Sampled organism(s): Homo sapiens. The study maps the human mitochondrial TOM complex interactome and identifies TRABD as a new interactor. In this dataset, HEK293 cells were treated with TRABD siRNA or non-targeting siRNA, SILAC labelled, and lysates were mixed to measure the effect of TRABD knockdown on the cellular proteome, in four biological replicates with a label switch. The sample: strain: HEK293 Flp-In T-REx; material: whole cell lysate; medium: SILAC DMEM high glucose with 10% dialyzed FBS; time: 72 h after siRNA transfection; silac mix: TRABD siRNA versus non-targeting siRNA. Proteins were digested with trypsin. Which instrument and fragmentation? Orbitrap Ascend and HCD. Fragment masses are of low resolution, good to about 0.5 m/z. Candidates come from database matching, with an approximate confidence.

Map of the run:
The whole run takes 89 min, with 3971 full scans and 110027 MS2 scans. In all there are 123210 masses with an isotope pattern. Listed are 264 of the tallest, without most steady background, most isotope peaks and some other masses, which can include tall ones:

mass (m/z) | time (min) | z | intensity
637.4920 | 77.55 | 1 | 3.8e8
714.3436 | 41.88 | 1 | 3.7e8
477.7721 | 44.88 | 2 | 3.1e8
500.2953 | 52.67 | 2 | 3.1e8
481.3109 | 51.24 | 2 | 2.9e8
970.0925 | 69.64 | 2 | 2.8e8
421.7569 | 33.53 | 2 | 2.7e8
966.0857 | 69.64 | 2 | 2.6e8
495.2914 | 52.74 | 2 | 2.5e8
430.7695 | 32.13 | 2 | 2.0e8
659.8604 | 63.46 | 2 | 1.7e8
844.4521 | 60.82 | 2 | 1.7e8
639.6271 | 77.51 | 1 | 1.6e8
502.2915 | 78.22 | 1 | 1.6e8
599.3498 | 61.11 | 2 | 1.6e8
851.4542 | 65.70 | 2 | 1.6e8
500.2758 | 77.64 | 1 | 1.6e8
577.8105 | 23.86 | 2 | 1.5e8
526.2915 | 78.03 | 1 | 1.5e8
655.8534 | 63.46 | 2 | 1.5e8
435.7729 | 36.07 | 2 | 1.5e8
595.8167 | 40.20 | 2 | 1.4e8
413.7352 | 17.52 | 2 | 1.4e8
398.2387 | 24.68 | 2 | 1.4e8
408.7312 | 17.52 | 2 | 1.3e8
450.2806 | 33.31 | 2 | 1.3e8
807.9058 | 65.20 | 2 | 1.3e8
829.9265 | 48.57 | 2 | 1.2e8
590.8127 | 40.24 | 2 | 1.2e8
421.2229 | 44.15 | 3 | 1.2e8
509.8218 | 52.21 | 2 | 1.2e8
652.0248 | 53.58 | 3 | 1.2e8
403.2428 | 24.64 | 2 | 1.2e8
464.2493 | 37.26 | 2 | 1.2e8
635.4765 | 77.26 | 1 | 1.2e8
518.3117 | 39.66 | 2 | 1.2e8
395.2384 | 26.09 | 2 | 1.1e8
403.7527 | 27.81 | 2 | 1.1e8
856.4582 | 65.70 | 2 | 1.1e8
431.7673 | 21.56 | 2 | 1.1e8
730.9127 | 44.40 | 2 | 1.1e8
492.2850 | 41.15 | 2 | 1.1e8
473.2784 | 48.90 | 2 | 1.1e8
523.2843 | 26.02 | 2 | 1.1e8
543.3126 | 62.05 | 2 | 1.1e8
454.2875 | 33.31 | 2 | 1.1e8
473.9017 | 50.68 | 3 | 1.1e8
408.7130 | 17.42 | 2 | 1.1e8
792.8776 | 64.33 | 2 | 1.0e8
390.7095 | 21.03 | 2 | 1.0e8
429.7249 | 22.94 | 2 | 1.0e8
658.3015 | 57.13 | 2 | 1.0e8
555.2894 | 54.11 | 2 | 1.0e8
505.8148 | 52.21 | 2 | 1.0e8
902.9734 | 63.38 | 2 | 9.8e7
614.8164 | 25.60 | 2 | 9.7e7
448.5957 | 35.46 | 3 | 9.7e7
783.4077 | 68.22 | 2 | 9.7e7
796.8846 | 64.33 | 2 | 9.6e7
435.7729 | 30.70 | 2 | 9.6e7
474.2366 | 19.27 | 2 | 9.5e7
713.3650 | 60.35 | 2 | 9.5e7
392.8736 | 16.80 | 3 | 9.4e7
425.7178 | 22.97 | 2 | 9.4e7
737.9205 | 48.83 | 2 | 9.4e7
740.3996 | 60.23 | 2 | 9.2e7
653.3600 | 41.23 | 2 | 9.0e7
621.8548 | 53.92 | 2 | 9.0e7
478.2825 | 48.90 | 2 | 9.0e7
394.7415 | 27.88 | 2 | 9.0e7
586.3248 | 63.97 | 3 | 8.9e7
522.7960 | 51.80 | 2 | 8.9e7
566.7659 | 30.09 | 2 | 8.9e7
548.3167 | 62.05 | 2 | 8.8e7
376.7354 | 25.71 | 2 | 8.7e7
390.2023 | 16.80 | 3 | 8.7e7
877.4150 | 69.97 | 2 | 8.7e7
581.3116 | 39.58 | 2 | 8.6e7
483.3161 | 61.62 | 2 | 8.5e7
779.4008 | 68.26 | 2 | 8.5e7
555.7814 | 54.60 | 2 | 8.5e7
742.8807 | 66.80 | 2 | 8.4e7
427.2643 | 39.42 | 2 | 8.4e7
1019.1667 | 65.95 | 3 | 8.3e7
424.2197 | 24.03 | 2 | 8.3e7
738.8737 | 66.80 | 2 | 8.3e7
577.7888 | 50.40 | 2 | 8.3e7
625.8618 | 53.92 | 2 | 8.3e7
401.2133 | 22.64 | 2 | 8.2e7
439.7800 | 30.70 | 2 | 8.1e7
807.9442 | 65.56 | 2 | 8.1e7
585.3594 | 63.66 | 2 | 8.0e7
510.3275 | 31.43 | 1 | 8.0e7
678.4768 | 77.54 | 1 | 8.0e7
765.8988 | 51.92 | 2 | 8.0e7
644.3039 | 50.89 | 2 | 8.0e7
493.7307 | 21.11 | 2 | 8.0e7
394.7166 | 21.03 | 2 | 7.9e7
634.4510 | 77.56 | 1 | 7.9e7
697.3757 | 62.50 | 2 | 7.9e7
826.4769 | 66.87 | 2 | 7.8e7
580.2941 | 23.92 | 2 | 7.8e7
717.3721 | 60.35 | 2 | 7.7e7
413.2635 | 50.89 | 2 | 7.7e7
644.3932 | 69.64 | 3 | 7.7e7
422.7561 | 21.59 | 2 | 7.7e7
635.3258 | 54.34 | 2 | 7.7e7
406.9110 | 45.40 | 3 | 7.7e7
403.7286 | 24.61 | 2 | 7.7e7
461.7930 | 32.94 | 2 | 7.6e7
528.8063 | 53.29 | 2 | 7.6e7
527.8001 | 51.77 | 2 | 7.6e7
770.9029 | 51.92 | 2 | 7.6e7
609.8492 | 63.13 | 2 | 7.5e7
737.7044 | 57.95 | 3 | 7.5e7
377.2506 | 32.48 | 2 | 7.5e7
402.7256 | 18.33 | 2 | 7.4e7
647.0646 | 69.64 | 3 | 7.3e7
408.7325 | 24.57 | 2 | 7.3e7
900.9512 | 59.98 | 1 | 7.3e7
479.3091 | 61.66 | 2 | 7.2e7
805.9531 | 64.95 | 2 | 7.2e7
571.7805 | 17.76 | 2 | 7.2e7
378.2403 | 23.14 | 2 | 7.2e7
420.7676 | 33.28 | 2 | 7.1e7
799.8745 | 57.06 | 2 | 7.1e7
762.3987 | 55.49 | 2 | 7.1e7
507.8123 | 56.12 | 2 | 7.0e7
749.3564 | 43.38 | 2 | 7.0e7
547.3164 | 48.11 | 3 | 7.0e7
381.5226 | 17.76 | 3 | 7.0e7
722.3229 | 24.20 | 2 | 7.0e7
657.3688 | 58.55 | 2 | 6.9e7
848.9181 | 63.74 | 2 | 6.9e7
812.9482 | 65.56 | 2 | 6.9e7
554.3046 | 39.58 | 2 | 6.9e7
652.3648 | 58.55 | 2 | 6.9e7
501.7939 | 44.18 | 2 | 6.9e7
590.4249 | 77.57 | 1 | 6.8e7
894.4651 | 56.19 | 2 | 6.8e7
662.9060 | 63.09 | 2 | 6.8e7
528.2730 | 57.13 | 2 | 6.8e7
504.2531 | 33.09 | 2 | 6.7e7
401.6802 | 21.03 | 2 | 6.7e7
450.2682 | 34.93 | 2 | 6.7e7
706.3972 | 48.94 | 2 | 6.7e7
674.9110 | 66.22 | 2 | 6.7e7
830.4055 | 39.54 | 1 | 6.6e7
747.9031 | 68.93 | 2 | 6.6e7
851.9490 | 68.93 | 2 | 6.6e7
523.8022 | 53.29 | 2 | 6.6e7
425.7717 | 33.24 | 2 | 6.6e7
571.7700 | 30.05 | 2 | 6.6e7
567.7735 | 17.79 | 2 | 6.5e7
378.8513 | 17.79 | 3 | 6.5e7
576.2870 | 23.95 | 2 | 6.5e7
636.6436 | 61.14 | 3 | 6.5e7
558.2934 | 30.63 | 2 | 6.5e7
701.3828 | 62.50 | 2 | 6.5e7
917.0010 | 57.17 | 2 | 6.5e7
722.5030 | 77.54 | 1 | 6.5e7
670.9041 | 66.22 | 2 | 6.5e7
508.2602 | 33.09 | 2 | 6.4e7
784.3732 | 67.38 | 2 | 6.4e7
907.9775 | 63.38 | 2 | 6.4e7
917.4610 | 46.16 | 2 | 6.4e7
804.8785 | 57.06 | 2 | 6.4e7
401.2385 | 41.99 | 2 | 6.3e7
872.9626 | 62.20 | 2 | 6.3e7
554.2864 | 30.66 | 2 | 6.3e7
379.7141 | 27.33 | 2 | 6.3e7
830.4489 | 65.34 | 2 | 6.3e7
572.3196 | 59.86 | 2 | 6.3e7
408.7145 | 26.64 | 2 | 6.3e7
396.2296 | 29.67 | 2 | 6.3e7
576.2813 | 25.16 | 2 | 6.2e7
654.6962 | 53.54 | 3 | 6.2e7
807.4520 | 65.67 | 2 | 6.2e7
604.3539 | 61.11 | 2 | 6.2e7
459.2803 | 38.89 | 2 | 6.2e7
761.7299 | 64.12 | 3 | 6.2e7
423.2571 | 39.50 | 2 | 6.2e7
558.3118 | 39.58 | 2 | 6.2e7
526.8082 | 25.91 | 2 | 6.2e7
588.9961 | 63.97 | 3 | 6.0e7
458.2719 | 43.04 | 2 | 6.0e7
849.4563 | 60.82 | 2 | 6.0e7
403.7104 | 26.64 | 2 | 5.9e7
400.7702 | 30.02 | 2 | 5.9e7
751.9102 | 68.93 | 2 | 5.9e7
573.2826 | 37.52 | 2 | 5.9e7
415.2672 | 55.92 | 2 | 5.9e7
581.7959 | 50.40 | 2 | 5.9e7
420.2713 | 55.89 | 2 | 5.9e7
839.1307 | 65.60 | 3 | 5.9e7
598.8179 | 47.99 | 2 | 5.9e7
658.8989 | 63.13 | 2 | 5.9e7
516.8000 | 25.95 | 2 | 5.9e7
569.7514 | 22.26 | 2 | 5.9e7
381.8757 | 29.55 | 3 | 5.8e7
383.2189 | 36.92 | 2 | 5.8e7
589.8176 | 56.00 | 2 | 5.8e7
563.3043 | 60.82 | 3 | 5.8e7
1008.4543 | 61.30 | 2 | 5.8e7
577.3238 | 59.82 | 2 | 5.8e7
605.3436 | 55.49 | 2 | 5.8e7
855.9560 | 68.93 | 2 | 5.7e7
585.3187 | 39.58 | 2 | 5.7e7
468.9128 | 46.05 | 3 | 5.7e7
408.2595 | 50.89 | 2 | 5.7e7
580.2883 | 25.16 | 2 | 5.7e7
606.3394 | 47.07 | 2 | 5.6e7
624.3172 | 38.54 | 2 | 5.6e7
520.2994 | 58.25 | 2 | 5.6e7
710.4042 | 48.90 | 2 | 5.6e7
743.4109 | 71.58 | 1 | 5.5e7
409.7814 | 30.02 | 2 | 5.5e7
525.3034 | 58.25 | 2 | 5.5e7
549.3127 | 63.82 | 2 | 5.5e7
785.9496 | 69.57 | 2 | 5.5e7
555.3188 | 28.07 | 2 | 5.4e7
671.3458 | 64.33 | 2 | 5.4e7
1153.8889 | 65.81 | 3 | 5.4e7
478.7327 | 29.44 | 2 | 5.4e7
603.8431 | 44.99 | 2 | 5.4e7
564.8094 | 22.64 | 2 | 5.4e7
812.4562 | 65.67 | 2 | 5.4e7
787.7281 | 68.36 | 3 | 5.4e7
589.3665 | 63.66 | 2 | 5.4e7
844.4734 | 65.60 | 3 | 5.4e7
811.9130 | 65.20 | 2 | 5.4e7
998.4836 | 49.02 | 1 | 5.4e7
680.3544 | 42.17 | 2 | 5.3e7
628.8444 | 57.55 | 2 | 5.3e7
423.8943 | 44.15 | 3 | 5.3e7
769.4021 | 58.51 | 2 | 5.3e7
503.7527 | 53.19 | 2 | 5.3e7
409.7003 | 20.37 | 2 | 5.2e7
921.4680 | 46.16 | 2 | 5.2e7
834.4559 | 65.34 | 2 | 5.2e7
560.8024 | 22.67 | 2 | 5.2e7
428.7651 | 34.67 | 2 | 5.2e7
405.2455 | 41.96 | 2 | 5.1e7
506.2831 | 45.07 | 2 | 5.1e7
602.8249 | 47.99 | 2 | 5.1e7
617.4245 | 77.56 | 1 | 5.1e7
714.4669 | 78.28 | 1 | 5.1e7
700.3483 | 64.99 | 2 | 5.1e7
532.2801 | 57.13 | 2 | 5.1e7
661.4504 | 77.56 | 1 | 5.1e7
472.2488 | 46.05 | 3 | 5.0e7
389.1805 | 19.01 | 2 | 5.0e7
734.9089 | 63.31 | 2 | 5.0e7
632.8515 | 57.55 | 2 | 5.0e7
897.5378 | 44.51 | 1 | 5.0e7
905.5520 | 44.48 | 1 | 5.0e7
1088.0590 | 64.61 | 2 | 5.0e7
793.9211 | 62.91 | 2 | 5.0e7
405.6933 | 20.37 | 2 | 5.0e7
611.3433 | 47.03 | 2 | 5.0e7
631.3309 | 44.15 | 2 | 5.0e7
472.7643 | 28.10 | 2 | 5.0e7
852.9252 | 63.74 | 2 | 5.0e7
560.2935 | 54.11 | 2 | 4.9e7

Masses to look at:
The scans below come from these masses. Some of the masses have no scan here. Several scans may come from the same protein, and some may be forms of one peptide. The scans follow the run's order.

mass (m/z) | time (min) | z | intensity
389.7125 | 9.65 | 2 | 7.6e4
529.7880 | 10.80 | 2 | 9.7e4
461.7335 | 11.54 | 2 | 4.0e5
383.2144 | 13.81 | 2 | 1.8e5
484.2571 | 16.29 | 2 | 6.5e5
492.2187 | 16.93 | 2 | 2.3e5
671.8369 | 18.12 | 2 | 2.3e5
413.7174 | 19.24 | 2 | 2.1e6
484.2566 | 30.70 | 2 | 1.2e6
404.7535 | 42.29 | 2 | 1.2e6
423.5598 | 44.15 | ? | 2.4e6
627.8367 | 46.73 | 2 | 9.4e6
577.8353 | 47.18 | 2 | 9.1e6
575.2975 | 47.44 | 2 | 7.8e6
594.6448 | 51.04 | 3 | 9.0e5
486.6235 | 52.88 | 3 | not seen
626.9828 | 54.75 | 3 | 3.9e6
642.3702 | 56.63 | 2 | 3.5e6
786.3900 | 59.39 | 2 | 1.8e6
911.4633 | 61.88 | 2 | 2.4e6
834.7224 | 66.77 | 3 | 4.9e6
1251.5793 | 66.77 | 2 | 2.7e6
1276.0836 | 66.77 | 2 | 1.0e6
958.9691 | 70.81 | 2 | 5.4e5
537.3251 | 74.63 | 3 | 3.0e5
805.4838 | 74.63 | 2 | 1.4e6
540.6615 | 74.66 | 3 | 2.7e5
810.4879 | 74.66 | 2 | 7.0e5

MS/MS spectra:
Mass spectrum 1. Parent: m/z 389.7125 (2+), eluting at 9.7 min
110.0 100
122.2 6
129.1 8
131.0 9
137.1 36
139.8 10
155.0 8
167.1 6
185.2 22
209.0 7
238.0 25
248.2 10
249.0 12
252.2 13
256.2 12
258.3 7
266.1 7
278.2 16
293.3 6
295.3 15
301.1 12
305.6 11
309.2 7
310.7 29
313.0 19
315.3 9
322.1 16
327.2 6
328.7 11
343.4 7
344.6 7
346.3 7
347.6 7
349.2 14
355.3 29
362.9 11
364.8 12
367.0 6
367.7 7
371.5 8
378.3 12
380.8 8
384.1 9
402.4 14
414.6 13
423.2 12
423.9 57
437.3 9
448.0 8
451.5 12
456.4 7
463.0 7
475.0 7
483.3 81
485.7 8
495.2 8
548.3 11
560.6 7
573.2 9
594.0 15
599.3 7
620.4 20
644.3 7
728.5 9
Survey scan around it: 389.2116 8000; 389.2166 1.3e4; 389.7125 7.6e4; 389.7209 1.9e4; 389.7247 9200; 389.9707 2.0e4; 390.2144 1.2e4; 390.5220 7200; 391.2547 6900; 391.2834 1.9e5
Fragment assignments: 185.2 y1 +R[+10.0083]; 256.2 y2 +A; 355.3 y3 +V; 483.3 y4 +Q; 620.4 y5 +H; 310.7 y5^2; 346.3 y6^2 +A; 167.1 y1-H2O; 278.2 b3-H2O; 380.8 precursor-H2O^2; 110.0 Imm-H
Proposed peptide: SAHQVAR[+10.0083]
Match probability: 0.99
Other possibilities: none close

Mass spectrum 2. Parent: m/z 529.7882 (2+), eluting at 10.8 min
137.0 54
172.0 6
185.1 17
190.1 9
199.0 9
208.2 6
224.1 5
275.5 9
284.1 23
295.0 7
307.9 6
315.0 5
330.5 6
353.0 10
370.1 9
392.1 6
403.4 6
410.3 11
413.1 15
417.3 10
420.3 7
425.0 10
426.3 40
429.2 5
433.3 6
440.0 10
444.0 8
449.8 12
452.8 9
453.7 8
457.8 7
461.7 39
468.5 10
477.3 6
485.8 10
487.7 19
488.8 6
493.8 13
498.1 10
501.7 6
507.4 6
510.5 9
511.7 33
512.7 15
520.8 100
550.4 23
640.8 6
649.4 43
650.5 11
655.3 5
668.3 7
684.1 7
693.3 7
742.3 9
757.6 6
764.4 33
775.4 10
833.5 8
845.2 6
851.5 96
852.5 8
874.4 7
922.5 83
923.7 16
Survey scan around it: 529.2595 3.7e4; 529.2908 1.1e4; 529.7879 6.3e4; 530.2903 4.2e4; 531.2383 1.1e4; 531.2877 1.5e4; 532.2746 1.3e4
Fragment assignments: 185.1 y1 +R[+10.0083]; 284.1 y2 +V; 413.1 y3 +E; 550.4 y4 +H; 649.4 y5 +V; 764.4 y6 +D; 851.5 y7 +S; 426.3 y7^2; 922.5 y8 +A; 461.7 y8^2; 208.2 b2 +K[+8.0142]A; 295.0 b3 +S; 410.3 b4 +D; 775.4 b7 +VHE; 874.4 b8 +V; 833.5 y7-H2O; 190.1 b2-H2O; 757.6 b7-H2O; 520.8 precursor-H2O^2; 650.5 y5+i; 852.5 y7+i
Proposed peptide: K[+8.0142]ASDVHEVR[+10.0083]
Match probability: 0.99
Other possibilities: none close

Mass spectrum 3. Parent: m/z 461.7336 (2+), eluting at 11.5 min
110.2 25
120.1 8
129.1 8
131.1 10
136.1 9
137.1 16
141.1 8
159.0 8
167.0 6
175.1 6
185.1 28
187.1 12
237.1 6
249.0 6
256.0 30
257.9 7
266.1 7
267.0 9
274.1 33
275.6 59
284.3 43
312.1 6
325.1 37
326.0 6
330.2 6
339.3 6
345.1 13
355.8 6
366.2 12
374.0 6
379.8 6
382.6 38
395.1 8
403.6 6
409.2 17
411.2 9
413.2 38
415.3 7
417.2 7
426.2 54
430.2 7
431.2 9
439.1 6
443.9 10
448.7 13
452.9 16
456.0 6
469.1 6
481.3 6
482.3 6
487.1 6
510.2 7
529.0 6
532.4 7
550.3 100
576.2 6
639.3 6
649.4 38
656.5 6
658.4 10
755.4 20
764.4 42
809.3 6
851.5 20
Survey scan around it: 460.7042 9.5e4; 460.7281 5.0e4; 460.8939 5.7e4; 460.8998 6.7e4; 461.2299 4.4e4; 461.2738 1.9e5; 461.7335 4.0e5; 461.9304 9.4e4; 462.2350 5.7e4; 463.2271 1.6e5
Against scan 2, this peptide measures about 136.11 Da lighter. Recurring here: scan 2's y1, y2, y3, y4, y5, y6, y7 and y7^2. Shifted by that mass: that scan's b3 to 159.0 (b2 here), b4 to 274.1 (b3 here), b7 to 639.3 (b6 here).
Fragment assignments: 185.1 y1 +R[+10.0083]; 284.3 y2 +V; 413.2 y3 +E; 550.3 y4 +H; 275.6 y4^2; 649.4 y5 +V; 325.1 y5^2; 764.4 y6 +D; 382.6 y6^2; 851.5 y7 +S; 426.2 y7^2; 159.0 b2 +AS; 274.1 b3 +D; 510.2 b5 +VH; 639.3 b6 +E; 266.1 y2-H2O; 532.4 y4-H2O; 141.1 b2-H2O; 131.1 a2; 256.0 b3-H2O or b5^2; 452.9 precursor-H2O^2; 110.2 Imm-H
Proposed peptide: ASDVHEVR[+10.0083]
Match probability: 0.99
Other possibilities: none close

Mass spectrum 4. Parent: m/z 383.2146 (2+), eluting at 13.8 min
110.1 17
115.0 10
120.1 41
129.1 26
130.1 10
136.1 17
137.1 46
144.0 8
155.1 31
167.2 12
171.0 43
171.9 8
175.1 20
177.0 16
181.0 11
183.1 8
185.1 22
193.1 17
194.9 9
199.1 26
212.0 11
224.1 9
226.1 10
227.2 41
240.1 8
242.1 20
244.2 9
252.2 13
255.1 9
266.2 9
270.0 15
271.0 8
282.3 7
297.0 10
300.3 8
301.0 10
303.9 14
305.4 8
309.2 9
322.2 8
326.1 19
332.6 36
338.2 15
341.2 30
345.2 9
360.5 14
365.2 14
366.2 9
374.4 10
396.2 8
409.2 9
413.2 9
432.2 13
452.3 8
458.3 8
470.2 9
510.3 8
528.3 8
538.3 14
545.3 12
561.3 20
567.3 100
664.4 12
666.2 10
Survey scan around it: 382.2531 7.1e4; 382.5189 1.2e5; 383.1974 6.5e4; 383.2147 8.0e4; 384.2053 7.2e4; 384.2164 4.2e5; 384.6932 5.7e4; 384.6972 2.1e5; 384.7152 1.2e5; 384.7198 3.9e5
Fragment assignments: 155.1 y1 +K[+8.0142]; 242.1 y2 +S; 341.2 y3 +V; 470.2 y4 +E; 567.3 y5 +P; 664.4 y6 +P; 332.6 y6^2; 199.1 b2 +TP; 137.1 y1-H2O; 224.1 y2-H2O; 452.3 y4-H2O; 181.0 b2-H2O; 171.0 a2; 374.4 precursor-H2O^2
Proposed peptide: TPPEVSK[+8.0142]
Match probability: 0.99
Other possibilities: none close

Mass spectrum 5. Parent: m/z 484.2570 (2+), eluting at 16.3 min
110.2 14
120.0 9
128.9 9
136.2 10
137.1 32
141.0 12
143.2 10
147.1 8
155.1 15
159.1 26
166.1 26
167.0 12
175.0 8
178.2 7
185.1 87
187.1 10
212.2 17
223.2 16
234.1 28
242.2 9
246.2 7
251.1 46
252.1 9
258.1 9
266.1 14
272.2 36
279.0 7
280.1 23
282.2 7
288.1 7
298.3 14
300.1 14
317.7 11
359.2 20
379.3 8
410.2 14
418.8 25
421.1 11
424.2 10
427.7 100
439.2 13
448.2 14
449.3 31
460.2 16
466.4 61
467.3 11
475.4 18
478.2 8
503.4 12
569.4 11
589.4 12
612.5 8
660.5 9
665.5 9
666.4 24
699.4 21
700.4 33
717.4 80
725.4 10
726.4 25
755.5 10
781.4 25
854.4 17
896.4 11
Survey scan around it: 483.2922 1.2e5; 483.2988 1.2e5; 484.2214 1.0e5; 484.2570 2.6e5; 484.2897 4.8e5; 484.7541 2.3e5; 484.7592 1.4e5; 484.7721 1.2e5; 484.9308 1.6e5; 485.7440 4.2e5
Fragment assignments: 155.1 y1 +K[+8.0142]; 212.2 y2 +G; 359.2 y3 +F; 460.2 y4 +T; 589.4 y5 +E; 717.4 y6 +Q; 854.4 y7 +H; 427.7 y7^2; 251.1 b2 +IH; 379.3 b3 +Q; 137.1 y1-H2O; 699.4 y6-H2O; 223.2 a2; 475.4 precursor-H2O^2; 120.0 Imm-F
Proposed peptide: IHQETFGK[+8.0142]
Match probability: 0.99
Other possibilities: none close

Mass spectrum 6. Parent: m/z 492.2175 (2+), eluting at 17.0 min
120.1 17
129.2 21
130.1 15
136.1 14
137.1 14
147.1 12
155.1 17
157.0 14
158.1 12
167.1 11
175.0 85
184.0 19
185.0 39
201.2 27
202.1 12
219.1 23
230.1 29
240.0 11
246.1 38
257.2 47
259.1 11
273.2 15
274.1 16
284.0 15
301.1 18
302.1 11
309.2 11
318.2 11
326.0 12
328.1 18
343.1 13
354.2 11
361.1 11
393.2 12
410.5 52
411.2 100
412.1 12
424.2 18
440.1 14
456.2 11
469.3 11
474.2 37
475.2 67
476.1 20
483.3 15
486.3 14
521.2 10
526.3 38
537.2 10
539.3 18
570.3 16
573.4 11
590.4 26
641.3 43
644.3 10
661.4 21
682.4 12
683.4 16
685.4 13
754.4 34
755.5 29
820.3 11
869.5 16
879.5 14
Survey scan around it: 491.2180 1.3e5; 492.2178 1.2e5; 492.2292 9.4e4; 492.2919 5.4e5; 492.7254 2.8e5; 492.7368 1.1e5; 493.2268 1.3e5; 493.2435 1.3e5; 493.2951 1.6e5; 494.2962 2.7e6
Fragment assignments: 185.0 y1 +R[+10.0083]; 411.2 y3 +PE; 526.3 y4 +D; 641.3 y5 +D; 754.4 y6 +L; 869.5 y7 +D; 230.1 b2 +ND; 343.1 b3 +L; 167.1 y1-H2O; 440.1 b4-H2O; 483.3 precursor-H2O^2; 412.1 y3+i
Proposed peptide: NDLDDPER[+10.0083]
Match probability: 0.99
Other possibilities: none close

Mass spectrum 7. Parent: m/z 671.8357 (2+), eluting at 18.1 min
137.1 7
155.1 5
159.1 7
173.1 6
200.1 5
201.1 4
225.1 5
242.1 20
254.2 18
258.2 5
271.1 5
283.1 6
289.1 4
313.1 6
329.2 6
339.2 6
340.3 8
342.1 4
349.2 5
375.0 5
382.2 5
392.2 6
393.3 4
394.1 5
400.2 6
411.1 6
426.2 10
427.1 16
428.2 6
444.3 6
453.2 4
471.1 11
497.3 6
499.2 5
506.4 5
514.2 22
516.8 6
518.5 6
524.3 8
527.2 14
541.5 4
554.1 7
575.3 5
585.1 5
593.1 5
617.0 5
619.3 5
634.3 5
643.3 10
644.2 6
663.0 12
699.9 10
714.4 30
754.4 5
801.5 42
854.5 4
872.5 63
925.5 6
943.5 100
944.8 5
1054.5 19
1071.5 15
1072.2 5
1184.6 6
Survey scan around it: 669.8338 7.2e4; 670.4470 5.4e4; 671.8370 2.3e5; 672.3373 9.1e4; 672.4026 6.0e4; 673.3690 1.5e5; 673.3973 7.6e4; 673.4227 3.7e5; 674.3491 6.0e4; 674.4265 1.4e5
Fragment assignments: 155.1 y1 +K[+8.0142]; 283.1 y2 +Q; 340.3 y3 +G; 427.1 y4 +S; 514.2 y5 +S; 643.3 y6 +E; 714.4 y7 +A; 801.5 y8 +S; 872.5 y9 +A; 943.5 y10 +A; 1071.5 y11 +Q; 1184.6 y12 +I; 159.1 b2 +AS; 400.2 b4 +IQ; 471.1 b5 +A; 137.1 y1-H2O; 497.3 y5-NH3; 854.5 y9-H2O; 925.5 y10-H2O; 1054.5 y11-NH3; 527.2 y11-H2O^2; 254.2 b3-H2O; 382.2 b4-H2O; 453.2 b5-H2O; 524.3 b6-H2O; 663.0 precursor-H2O^2; 428.2 y4+i; 644.2 y6+i
Proposed peptide: ASIQAASAESSGQK[+8.0142]
Match probability: 0.99
Other possibilities: none close

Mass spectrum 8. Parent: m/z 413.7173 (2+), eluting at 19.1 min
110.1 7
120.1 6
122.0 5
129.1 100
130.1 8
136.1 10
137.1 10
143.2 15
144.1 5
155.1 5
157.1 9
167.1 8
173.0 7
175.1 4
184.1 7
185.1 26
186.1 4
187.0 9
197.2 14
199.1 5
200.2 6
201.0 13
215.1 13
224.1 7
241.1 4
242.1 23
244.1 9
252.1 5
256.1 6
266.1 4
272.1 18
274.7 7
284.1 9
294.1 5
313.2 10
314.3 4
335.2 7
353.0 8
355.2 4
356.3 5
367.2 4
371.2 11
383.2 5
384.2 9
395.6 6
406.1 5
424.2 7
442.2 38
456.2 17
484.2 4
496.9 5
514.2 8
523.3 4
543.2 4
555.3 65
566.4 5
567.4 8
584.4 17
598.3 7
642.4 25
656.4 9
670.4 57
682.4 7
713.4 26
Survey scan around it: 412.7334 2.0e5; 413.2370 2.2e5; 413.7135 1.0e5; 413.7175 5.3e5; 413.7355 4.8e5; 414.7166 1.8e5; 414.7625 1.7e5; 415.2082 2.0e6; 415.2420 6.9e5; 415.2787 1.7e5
Fragment assignments: 185.1 y1 +R[+10.0083]; 456.2 y4 +ATV; 272.1 y5^2 +S; 371.2 b4; 442.2 b5 +A; 642.4 b7 +TV; 367.2 y3-H2O; 424.2 b5-H2O; 199.1 a2; 256.1 a3; 284.1 b3 or y2
Proposed peptide: EPGSATVR[+10.0083]
Match probability: 0.95
Other possibilities: none close

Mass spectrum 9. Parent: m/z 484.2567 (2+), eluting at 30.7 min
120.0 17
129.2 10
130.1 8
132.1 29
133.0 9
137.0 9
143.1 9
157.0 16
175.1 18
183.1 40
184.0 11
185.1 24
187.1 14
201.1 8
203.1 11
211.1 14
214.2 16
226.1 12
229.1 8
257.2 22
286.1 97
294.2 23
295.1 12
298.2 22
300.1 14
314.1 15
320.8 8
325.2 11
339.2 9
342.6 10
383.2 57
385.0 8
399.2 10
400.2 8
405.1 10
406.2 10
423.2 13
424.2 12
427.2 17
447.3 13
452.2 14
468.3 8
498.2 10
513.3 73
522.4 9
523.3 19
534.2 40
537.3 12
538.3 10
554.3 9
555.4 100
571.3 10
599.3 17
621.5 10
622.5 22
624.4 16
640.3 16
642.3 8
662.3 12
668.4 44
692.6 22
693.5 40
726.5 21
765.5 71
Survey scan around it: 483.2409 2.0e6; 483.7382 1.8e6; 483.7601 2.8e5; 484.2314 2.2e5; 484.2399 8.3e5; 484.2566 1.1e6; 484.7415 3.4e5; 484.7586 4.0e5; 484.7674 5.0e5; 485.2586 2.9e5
Fragment assignments: 298.2 y2 +IR[+10.0083]; 427.2 y3 +E; 555.4 y4 +Q; 668.4 y5 +I; 765.5 y6 +P; 383.2 y6^2; 203.1 b2 +SD; 300.1 b3 +P; 537.3 y4-H2O; 175.1 a2; 642.3 a6; 185.1 b2-H2O or y1
Proposed peptide: SDPIQEIR[+10.0083]
Match probability: 0.99
Other possibilities: none close

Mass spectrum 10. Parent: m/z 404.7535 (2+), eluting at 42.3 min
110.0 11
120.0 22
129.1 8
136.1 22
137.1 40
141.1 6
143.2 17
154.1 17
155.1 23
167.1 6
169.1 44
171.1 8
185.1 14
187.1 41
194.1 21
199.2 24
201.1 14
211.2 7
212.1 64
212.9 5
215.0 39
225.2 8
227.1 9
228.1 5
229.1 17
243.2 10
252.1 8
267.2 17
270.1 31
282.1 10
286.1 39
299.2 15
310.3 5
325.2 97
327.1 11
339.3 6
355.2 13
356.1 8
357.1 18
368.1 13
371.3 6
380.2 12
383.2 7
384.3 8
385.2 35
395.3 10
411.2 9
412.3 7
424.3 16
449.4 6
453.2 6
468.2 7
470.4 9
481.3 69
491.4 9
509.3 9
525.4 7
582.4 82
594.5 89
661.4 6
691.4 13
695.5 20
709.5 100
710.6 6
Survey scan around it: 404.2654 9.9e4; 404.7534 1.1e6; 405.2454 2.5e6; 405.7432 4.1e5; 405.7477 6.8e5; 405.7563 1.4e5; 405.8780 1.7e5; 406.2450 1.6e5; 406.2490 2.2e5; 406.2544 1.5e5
Fragment assignments: 155.1 y1 +K[+8.0142]; 212.1 y2 +G; 325.2 y3 +L; 424.3 y4 +V; 481.3 y5 +G; 594.5 y6 +L; 709.5 y7 +D; 355.2 y7^2; 215.0 b2 +VD; 385.2 b4 +LG; 137.1 y1-H2O; 194.1 y2-H2O; 310.3 b3-H2O; 187.1 a2; 357.1 a4; 710.6 y7+i
Proposed peptide: VDLGVLGK[+8.0142]
Match probability: 0.99
Other possibilities: none close

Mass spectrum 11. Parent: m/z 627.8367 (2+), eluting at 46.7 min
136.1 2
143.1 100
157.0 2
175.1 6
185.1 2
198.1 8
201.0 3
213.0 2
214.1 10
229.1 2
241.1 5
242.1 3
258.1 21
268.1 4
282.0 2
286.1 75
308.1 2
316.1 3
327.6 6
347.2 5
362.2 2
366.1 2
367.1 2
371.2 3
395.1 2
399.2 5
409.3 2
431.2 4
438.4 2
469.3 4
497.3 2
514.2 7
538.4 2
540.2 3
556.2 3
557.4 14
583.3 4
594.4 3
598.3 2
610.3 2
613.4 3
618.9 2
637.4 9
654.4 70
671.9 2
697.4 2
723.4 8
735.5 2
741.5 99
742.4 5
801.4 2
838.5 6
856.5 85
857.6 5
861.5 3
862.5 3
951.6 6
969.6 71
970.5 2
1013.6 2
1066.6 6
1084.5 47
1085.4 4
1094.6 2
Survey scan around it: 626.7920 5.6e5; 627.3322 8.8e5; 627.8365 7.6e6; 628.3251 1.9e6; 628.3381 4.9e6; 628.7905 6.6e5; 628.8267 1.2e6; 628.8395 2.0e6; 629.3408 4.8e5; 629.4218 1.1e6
Fragment assignments: 175.1 y1 +R; 347.2 y3 +TA; 557.4 y5 +PI; 654.4 y6 +P; 741.5 y7 +S; 856.5 y8 +D; 969.6 y9 +I; 1084.5 y10 +D; 286.1 b2 +[+57.0215]-LD; 399.2 b3 +I; 514.2 b4 +D; 229.1 y2-NH3; 540.2 y5-NH3; 637.4 y6-NH3; 723.4 y7-H2O; 838.5 y8-H2O; 951.6 y9-H2O; 1066.6 y10-H2O; 268.1 b2-H2O; 583.3 b5-H2O; 143.1 a1; 258.1 a2; 618.9 precursor-H2O^2; 742.4 y7+i; 857.6 y8+i; 970.5 y9+i; 1085.4 y10+i
Proposed peptide: [+57.0215]-LDIDSPPITAR
Match probability: 0.75
Other possibilities: none close

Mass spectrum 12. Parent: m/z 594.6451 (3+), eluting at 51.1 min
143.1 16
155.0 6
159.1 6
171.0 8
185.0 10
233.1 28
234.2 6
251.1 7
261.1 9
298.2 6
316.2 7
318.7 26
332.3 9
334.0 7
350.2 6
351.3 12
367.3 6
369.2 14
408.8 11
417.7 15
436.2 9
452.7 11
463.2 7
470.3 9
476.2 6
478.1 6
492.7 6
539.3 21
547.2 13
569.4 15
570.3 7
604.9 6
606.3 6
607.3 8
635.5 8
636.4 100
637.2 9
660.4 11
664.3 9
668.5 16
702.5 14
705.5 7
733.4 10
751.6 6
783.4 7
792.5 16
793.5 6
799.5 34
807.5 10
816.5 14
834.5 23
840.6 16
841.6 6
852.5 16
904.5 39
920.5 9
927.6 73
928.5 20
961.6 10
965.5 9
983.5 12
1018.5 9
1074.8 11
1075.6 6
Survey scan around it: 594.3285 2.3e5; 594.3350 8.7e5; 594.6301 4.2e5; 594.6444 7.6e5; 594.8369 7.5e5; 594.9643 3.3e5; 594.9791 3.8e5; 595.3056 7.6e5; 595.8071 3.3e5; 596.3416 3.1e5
Fragment assignments: 369.2 y3 +PSR[+10.0083]; 539.3 y5 +GL; 636.4 y6 +P; 318.7 y6^2; 660.4 y13^2; 251.1 b2 +HI; 350.2 b3 +V; 463.2 b4 +L; 607.3 b6 +SG; 664.3 b7 +G; 751.6 b8 +S; 852.5 b9 +T; 983.5 b10 +M; 351.3 y3-H2O; 233.1 b2-H2O; 332.3 b3-H2O; 733.4 b8-H2O; 367.3 b8-H2O^2; 834.5 b9-H2O; 417.7 b9-H2O^2; 965.5 b10-H2O; 185.0 y1 or y3^2; 799.5 y7 or b16^2; 637.2 y6+i
Proposed peptide: HIVLSGGSTMYPGLPSR[+10.0083]
Match probability: 0.99
Other possibilities: none close

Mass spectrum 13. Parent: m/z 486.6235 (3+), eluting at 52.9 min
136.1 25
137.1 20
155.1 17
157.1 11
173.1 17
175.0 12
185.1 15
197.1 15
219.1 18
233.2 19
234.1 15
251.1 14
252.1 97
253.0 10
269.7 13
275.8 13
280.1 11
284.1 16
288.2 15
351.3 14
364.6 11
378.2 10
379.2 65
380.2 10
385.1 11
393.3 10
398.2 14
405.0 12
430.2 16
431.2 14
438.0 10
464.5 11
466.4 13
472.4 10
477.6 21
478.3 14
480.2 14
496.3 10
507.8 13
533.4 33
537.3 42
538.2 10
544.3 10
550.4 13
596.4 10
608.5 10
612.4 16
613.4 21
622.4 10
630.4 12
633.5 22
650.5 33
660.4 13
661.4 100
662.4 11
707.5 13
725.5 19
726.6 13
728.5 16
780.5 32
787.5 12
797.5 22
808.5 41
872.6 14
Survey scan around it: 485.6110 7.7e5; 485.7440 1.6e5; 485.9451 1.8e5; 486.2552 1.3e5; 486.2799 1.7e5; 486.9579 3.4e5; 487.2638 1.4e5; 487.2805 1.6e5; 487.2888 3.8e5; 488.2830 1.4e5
Fragment assignments: 155.1 y1 +K[+8.0142]; 252.1 y2 +P; 466.4 y4 +VD; 537.3 y5 +A; 650.5 y6 +L; 797.5 y7 +F; 379.2 b3 +R[+10.0083]IV; 533.4 b5 +PG; 661.4 b6 +Q; 808.5 b7 +F; 405.0 b7^2; 351.3 a3; 380.2 b3+i; 538.2 y5+i; 662.4 b6+i
Proposed peptide: R[+10.0083]IVPGQFLAVDPK[+8.0142]
Match probability: 0.98
Other possibilities: none close

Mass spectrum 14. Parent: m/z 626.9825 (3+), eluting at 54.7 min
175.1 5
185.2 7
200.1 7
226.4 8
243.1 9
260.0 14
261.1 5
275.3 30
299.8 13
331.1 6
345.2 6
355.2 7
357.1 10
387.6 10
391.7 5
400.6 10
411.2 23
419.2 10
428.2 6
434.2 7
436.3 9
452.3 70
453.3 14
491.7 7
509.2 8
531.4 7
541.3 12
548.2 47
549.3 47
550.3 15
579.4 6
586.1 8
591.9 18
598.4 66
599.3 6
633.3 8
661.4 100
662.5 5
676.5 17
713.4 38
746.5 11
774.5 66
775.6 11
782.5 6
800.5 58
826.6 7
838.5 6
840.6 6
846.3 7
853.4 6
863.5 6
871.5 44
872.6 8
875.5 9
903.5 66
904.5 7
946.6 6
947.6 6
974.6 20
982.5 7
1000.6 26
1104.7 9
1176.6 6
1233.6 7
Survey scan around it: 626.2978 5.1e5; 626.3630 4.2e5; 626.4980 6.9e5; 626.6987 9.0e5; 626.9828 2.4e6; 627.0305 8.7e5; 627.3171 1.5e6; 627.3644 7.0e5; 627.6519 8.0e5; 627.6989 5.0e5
Fragment assignments: 175.1 y1 +R; 345.2 y3 +VA; 419.2 b3 +RFD; 548.2 b4 +E; 661.4 b5 +I; 774.5 b6 +L; 387.6 b6^2; 903.5 b7 +E; 452.3 b7^2; 974.6 b8 +A; 531.4 b9^2 +S; 1176.6 b10 +D; 1233.6 b11 +G; 800.5 y7-H2O; 633.3 a5; 746.5 a6; 875.5 a7; 662.5 b5+i; 775.6 b6+i; 904.5 b7+i
Proposed peptide: RFDEILEASDGIM[+57.0215]VAR
Match probability: 0.65
Other possibilities: RFDEILEASD[+57.0215]GIMVAR (prob. 0.10)
The peaks do not settle the modification site.

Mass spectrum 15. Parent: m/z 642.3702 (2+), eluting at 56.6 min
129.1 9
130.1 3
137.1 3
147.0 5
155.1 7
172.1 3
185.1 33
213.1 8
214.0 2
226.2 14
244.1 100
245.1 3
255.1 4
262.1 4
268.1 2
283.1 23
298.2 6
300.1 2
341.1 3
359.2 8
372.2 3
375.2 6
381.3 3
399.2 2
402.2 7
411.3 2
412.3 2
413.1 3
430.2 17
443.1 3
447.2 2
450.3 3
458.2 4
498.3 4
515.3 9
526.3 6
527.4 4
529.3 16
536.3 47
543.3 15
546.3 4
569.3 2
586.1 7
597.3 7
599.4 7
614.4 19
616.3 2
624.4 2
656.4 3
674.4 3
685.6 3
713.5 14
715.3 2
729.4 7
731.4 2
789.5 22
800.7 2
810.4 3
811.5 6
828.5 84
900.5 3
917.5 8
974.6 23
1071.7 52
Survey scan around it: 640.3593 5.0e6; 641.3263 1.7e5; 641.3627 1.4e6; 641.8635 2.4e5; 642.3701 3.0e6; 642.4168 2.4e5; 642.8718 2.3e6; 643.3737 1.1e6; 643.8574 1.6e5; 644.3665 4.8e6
Fragment assignments: 147.0 y1 +K; 244.1 y2 +P; 359.2 y3 +D; 458.2 y4 +V; 529.3 y5 +A; 789.5 y7 +FL; 917.5 y8 +Q; 974.6 y9 +G; 1071.7 y10 +P; 536.3 y10^2; 213.1 b2 +IV; 129.1 y1-H2O; 226.2 y2-H2O; 341.1 y3-H2O; 900.5 y8-NH3; 185.1 a2; 614.4 a6
Proposed peptide: IVPGQFLAVDPK
Match probability: 0.99
Other possibilities: none close

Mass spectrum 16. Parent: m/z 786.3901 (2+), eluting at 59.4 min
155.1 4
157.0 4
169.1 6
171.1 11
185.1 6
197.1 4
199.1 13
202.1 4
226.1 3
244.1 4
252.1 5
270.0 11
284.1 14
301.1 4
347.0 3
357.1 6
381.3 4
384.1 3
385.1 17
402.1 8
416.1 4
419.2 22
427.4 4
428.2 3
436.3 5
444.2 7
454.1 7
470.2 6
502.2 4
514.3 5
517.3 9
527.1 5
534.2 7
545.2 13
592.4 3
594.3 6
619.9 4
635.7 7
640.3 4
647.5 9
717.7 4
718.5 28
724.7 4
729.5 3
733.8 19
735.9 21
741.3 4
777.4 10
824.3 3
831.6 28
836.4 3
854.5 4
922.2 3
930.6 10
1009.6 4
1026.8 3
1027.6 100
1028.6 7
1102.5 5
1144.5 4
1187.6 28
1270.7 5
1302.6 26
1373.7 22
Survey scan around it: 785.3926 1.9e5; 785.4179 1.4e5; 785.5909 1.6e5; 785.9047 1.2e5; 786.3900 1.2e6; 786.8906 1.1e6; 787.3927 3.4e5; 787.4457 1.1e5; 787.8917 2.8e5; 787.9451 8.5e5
Fragment assignments: 185.1 y1 +R[+10.0083]; 419.2 y3 +SF; 534.2 y4 +D; 647.5 y5 +I; 718.5 y6 +A; 831.6 y7 +I; 930.6 y8 +V; 1027.6 y9 +P; 514.3 y9^2; 1187.6 y10 +C[+57.0215]; 594.3 y10^2; 1302.6 y11 +D; 1373.7 y12 +A; 735.9 y13^2 +P; 199.1 b2 +TP; 270.0 b3 +A; 385.1 b4 +D; 545.2 b5 +C[+57.0215]; 741.3 b7 +PV; 854.5 b8 +I; 402.1 y3-NH3; 1009.6 y9-H2O; 252.1 b3-H2O; 527.1 b5-H2O; 836.4 b8-H2O; 171.1 a2; 517.3 a5 or y4-NH3; 777.4 precursor-H2O^2; 1028.6 y9+i
Proposed peptide: TPADC[+57.0215]PVIAIDSFR[+10.0083]
Match probability: 0.99
Other possibilities: none close

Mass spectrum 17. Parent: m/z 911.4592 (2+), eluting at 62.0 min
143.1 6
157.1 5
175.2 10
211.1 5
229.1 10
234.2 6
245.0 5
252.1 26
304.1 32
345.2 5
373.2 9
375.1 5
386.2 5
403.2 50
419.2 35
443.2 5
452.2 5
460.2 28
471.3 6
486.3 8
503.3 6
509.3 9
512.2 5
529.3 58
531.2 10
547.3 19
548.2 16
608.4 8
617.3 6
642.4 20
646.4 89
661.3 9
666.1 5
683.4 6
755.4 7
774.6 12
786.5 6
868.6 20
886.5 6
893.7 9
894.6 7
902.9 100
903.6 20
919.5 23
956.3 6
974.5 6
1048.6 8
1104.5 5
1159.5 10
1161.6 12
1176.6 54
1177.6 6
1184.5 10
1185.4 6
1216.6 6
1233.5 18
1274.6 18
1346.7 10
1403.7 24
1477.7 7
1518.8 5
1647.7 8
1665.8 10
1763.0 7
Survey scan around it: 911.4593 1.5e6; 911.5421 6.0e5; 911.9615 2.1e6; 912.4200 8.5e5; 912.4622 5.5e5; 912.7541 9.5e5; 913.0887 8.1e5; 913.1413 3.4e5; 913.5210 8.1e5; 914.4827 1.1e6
Fragment assignments: 175.2 y1 +R; 345.2 y3 +VA; 646.4 y6 +GIM; 919.5 y9 +ASD; 460.2 y9^2; 1048.6 y10 +E; 1161.6 y11 +L; 1274.6 y12 +I; 1403.7 y13 +E; 1518.8 y14 +D; 1665.8 y15 +F; 304.1 b2 +RF; 419.2 b3 +D; 548.2 b4 +E; 661.3 b5 +I; 774.6 b6 +L; 974.5 b8 +EA; 1176.6 b10 +SD; 1233.5 b11 +G; 617.3 b11^2; 1346.7 b12 +I; 1477.7 b13 +M; 1647.7 b15 +VA; 157.1 y1-H2O; 229.1 y2-NH3; 531.2 b4-NH3; 886.5 b7-NH3; 1159.5 b10-NH3; 1216.6 b11-NH3; 902.9 precursor-H2O^2; 1177.6 b10+i
Proposed peptide: RFDEILEASDGIMVAR
Match probability: 0.99
Other possibilities: none close

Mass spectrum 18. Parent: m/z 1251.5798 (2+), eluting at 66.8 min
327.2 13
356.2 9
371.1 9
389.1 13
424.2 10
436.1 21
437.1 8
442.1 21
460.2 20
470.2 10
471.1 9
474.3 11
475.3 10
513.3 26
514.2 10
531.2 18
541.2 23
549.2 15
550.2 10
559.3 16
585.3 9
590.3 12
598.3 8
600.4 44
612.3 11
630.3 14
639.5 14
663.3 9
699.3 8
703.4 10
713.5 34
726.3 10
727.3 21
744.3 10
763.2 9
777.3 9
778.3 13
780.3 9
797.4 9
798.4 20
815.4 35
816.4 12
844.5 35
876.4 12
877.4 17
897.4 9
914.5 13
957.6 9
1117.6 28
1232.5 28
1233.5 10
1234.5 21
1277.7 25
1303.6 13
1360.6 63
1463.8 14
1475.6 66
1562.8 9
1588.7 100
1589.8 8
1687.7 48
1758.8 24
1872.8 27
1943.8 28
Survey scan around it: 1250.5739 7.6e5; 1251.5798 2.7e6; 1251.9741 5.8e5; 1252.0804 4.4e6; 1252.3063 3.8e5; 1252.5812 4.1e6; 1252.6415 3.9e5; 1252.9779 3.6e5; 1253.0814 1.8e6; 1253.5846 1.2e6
Fragment assignments: 513.3 y5; 600.4 y6 +S; 713.5 y7 +L; 844.5 y8 +M; 957.6 y9 +I; 1117.6 y10 +C[+57.0215]; 1232.5 y11 +D; 1303.6 y12 +A; 1360.6 y13 +G; 1475.6 y14 +D; 1588.7 y15 +L; 1687.7 y16 +V; 1758.8 y17 +A; 1872.8 y18 +N; 1943.8 y19 +A; 460.2 b5; 559.3 b6 +V; 630.3 b7 +A; 744.3 b8 +N; 815.4 b9 +A; 914.5 b10 +V; 442.1 b5-H2O; 541.2 b6-H2O; 612.3 b7-H2O; 726.3 b8-H2O; 727.3 b8-NH3; 797.4 b9-H2O; 798.4 b9-NH3; 897.4 b10-NH3; 531.2 a6; 327.2 b4-H2O or y3; 514.2 y5+i; 816.4 b9+i; 1233.5 y11+i; 1589.8 y15+i
Proposed peptide: AEGSDVANAVLDGADC[+57.0215]IMLSGETAK[+8.0142]
Match probability: 0.99
Other possibilities: none close

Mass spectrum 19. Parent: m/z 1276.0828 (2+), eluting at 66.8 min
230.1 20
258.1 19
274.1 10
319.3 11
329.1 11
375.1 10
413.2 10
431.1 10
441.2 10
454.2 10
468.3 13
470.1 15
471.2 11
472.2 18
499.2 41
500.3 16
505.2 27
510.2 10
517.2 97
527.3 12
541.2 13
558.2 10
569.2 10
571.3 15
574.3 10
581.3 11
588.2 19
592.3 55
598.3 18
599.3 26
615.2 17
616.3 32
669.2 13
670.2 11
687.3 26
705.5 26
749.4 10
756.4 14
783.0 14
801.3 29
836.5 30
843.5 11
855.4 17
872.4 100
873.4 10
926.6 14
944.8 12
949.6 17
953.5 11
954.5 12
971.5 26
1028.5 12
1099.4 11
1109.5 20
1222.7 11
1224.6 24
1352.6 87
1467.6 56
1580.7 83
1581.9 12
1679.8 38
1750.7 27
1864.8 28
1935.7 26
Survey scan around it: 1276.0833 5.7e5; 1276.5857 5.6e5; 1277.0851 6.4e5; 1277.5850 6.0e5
Fragment assignments: 319.3 y3 +TAK; 505.2 y5 +GE; 592.3 y6 +S; 705.5 y7 +L; 836.5 y8 +M; 949.6 y9 +I; 1109.5 y10 +C[+57.0215]; 1224.6 y11 +D; 1352.6 y13 +GA; 1467.6 y14 +D; 1580.7 y15 +L; 1679.8 y16 +V; 1750.7 y17 +A; 1864.8 y18 +N; 258.1 b2 +AE[+57.0215]; 517.2 b5 +GSD; 616.3 b6 +V; 687.3 b7 +A; 801.3 b8 +N; 872.4 b9 +A; 971.5 b10 +V; 431.1 y4-NH3; 574.3 y6-H2O; 499.2 b5-H2O; 598.3 b6-H2O; 599.3 b6-NH3; 669.2 b7-H2O; 855.4 b9-NH3; 953.5 b10-H2O; 954.5 b10-NH3; 230.1 a2; 588.2 a6; 500.3 b5-H2O+i; 873.4 b9+i; 1581.9 y15+i
Proposed peptide: AE[+57.0215]GSDVANAVLDGADC[+57.0215]IMLSGETAK
Match probability: 0.20
Other possibilities: AEGSD[+57.0215]VANAVLDGADC[+57.0215]IMLSGETAK (prob. 0.20)
The peaks do not settle the modification site.

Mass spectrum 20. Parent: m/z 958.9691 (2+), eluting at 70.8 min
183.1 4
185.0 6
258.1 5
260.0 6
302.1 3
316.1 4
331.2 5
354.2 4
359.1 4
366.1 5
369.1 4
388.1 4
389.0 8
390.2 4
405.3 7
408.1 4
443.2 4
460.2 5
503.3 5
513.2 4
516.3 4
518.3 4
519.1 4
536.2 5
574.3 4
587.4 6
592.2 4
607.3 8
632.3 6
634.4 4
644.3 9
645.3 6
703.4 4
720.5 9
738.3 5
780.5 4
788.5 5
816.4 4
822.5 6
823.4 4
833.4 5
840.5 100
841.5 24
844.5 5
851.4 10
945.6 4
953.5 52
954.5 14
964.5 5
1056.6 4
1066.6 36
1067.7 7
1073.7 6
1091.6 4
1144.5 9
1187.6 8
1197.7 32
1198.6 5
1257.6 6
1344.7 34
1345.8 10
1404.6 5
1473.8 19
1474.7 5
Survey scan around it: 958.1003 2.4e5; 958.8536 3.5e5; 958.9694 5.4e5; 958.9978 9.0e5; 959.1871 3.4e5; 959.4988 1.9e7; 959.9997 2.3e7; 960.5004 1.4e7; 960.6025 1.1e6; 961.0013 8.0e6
Fragment assignments: 302.1 y2 +FK[+8.0142]; 587.4 y5 +GDI; 945.6 y8 +TEQ; 1144.5 y10 +AQ; 1257.6 y11 +L; 1404.6 y12 +F; 366.1 b3 +SMF; 632.3 a5; 816.4 a7
Proposed peptide: SMFFFLAQTEQGDIFK[+8.0142]
Match probability: 0.99
Other possibilities: none close

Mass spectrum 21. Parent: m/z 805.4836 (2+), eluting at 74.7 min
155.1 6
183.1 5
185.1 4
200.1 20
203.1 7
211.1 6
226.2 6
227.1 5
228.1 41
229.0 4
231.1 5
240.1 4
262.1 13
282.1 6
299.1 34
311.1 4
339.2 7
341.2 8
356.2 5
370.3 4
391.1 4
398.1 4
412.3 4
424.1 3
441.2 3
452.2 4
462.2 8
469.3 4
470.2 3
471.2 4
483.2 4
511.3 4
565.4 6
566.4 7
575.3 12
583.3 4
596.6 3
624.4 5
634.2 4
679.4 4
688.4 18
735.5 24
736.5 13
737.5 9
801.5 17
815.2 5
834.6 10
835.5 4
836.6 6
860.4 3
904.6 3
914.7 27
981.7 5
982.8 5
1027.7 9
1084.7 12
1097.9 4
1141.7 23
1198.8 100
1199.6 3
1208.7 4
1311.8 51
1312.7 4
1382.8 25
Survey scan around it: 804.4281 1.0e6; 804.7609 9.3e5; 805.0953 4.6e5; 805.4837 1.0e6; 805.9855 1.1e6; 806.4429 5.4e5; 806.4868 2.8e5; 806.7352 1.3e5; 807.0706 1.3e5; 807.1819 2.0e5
Fragment assignments: 262.1 y2 +SR; 391.1 y3 +E; 462.2 y4 +A; 575.3 y5 +L; 688.4 y6 +L; 801.5 y7 +L; 914.7 y8 +L; 1027.7 y9 +L; 1084.7 y10 +G; 1141.7 y11 +G; 1198.8 y12 +G; 1311.8 y13 +L; 1382.8 y14 +A; 228.1 b2 +NL; 299.1 b3 +A; 412.3 b4 +L; 469.3 b5 +G; 583.3 b7 +GG; 211.1 b2-NH3; 282.1 b3-NH3; 452.2 b5-NH3; 565.4 b7-H2O; 566.4 b7-NH3; 679.4 b8-NH3; 904.6 b10-H2O; 200.1 a2; 441.2 a5; 1199.6 y12+i; 1312.7 y13+i
Proposed peptide: NLALGGGLLLLLAESR
Match probability: 0.99
Other possibilities: none close

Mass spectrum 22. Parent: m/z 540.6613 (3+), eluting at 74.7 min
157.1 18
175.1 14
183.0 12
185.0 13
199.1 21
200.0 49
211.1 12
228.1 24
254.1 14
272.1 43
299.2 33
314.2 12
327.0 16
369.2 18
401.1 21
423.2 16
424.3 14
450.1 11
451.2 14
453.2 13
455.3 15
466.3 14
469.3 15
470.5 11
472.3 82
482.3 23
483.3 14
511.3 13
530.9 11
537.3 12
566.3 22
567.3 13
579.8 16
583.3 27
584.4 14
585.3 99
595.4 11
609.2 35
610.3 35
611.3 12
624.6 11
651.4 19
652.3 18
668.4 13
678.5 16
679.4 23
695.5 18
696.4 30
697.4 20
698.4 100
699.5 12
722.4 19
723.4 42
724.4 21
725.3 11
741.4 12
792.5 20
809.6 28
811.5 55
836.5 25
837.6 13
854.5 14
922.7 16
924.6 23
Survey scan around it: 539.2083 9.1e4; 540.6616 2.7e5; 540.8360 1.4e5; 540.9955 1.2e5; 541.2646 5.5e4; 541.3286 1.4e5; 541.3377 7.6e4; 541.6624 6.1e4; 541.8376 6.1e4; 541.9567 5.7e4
Relative to scan 21, the neutral mass is about 10.01 Da heavier. The peaks in common include that scan's b2, b3, b5 and b7. Moved by the same mass: scan 21's y2 to 272.1, y3 to 401.1, y4 to 472.3, y5 to 585.3, y6 to 698.4.
Fragment assignments: 185.0 y1 +R[+10.0083]; 272.1 y2 +S; 401.1 y3 +E; 472.3 y4 +A; 585.3 y5 +L; 698.4 y6 +L; 811.5 y7 +L; 924.6 y8 +L; 228.1 b2 +NL; 299.2 b3 +A; 469.3 b5 +LG; 583.3 b7 +GG; 696.4 b8 +L; 809.6 b9 +L; 254.1 y2-H2O; 211.1 b2-NH3; 566.3 b7-NH3; 200.0 a2; 699.5 y6+i
Proposed peptide: NLALGGGLLLLLAESR[+10.0083]
Match probability: 0.99
Other possibilities: none close

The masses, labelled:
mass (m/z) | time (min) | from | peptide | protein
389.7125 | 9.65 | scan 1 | SAHQVAR[+10.0083] | PKM
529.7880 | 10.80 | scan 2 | K[+8.0142]ASDVHEVR[+10.0083] | PKM
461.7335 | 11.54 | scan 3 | ASDVHEVR[+10.0083] | PKM
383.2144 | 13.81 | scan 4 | TPPEVSK[+8.0142] | SF3B3
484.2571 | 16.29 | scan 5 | IHQETFGK[+8.0142] | SF3B3
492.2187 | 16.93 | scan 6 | NDLDDPER[+10.0083] | SF3B3
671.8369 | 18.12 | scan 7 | ASIQAASAESSGQK[+8.0142] | DNTTIP2
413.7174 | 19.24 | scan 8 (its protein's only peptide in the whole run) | EPGSATVR[+10.0083] | KIF6 (rests on one peptide)
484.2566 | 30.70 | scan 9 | SDPIQEIR[+10.0083] | ERP44
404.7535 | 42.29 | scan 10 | VDLGVLGK[+8.0142] | PGM1
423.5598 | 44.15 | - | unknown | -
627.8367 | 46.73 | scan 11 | [+57.0215]-LDIDSPPITAR (uncertain) | PKM, if the peptide is right
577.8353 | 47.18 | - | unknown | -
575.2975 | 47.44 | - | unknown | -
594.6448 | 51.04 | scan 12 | HIVLSGGSTMYPGLPSR[+10.0083] | ACTR2
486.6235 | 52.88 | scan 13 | R[+10.0083]IVPGQFLAVDPK[+8.0142] | SF3B3
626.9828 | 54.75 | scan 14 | RFDEILEASDGIM[+57.0215]VAR (uncertain) | PKM, if the peptide is right
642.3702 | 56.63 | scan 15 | IVPGQFLAVDPK | SF3B3
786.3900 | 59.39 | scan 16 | TPADC[+57.0215]PVIAIDSFR[+10.0083] | ERP44
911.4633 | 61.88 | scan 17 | RFDEILEASDGIMVAR | PKM
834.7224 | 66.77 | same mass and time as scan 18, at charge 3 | AEGSDVANAVLDGADC[+57.0215]IMLSGETAK[+8.0142] | PKM
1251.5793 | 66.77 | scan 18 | AEGSDVANAVLDGADC[+57.0215]IMLSGETAK[+8.0142] | PKM
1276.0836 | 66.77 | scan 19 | AE[+57.0215]GSDVANAVLDGADC[+57.0215]IMLSGETAK (only a guess) | PKM, if the peptide is right
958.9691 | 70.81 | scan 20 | SMFFFLAQTEQGDIFK[+8.0142] | SF3B3
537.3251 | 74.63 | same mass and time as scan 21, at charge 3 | NLALGGGLLLLLAESR | SURF4
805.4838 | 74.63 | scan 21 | NLALGGGLLLLLAESR | SURF4
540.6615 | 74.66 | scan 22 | NLALGGGLLLLLAESR[+10.0083] | SURF4
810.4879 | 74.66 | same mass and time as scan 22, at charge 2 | NLALGGGLLLLLAESR[+10.0083] | SURF4

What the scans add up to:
- Scans 1, 2, 3, 17 and 18: 5 peptides of Pyruvate kinase PKM (PKM, P14618). These scans cover residues 247-255, 279-294, 343-367 and 437-443 of its 531 residues. Scans 11, 14 and 19 may belong here too.
- Scans 4, 5, 6, 13, 15 and 20: 6 peptides of Splicing factor 3B subunit 3 (SF3B3, Q15393). These scans cover residues 102-109, 114-126, 276-283, 297-312 and 1200-1206 of its 1217 residues.
- Scans 9 and 16: 2 peptides of Endoplasmic reticulum resident protein 44 (ERP44, Q9BS26). These scans cover residues 141-148 and 314-327 of its 406 residues.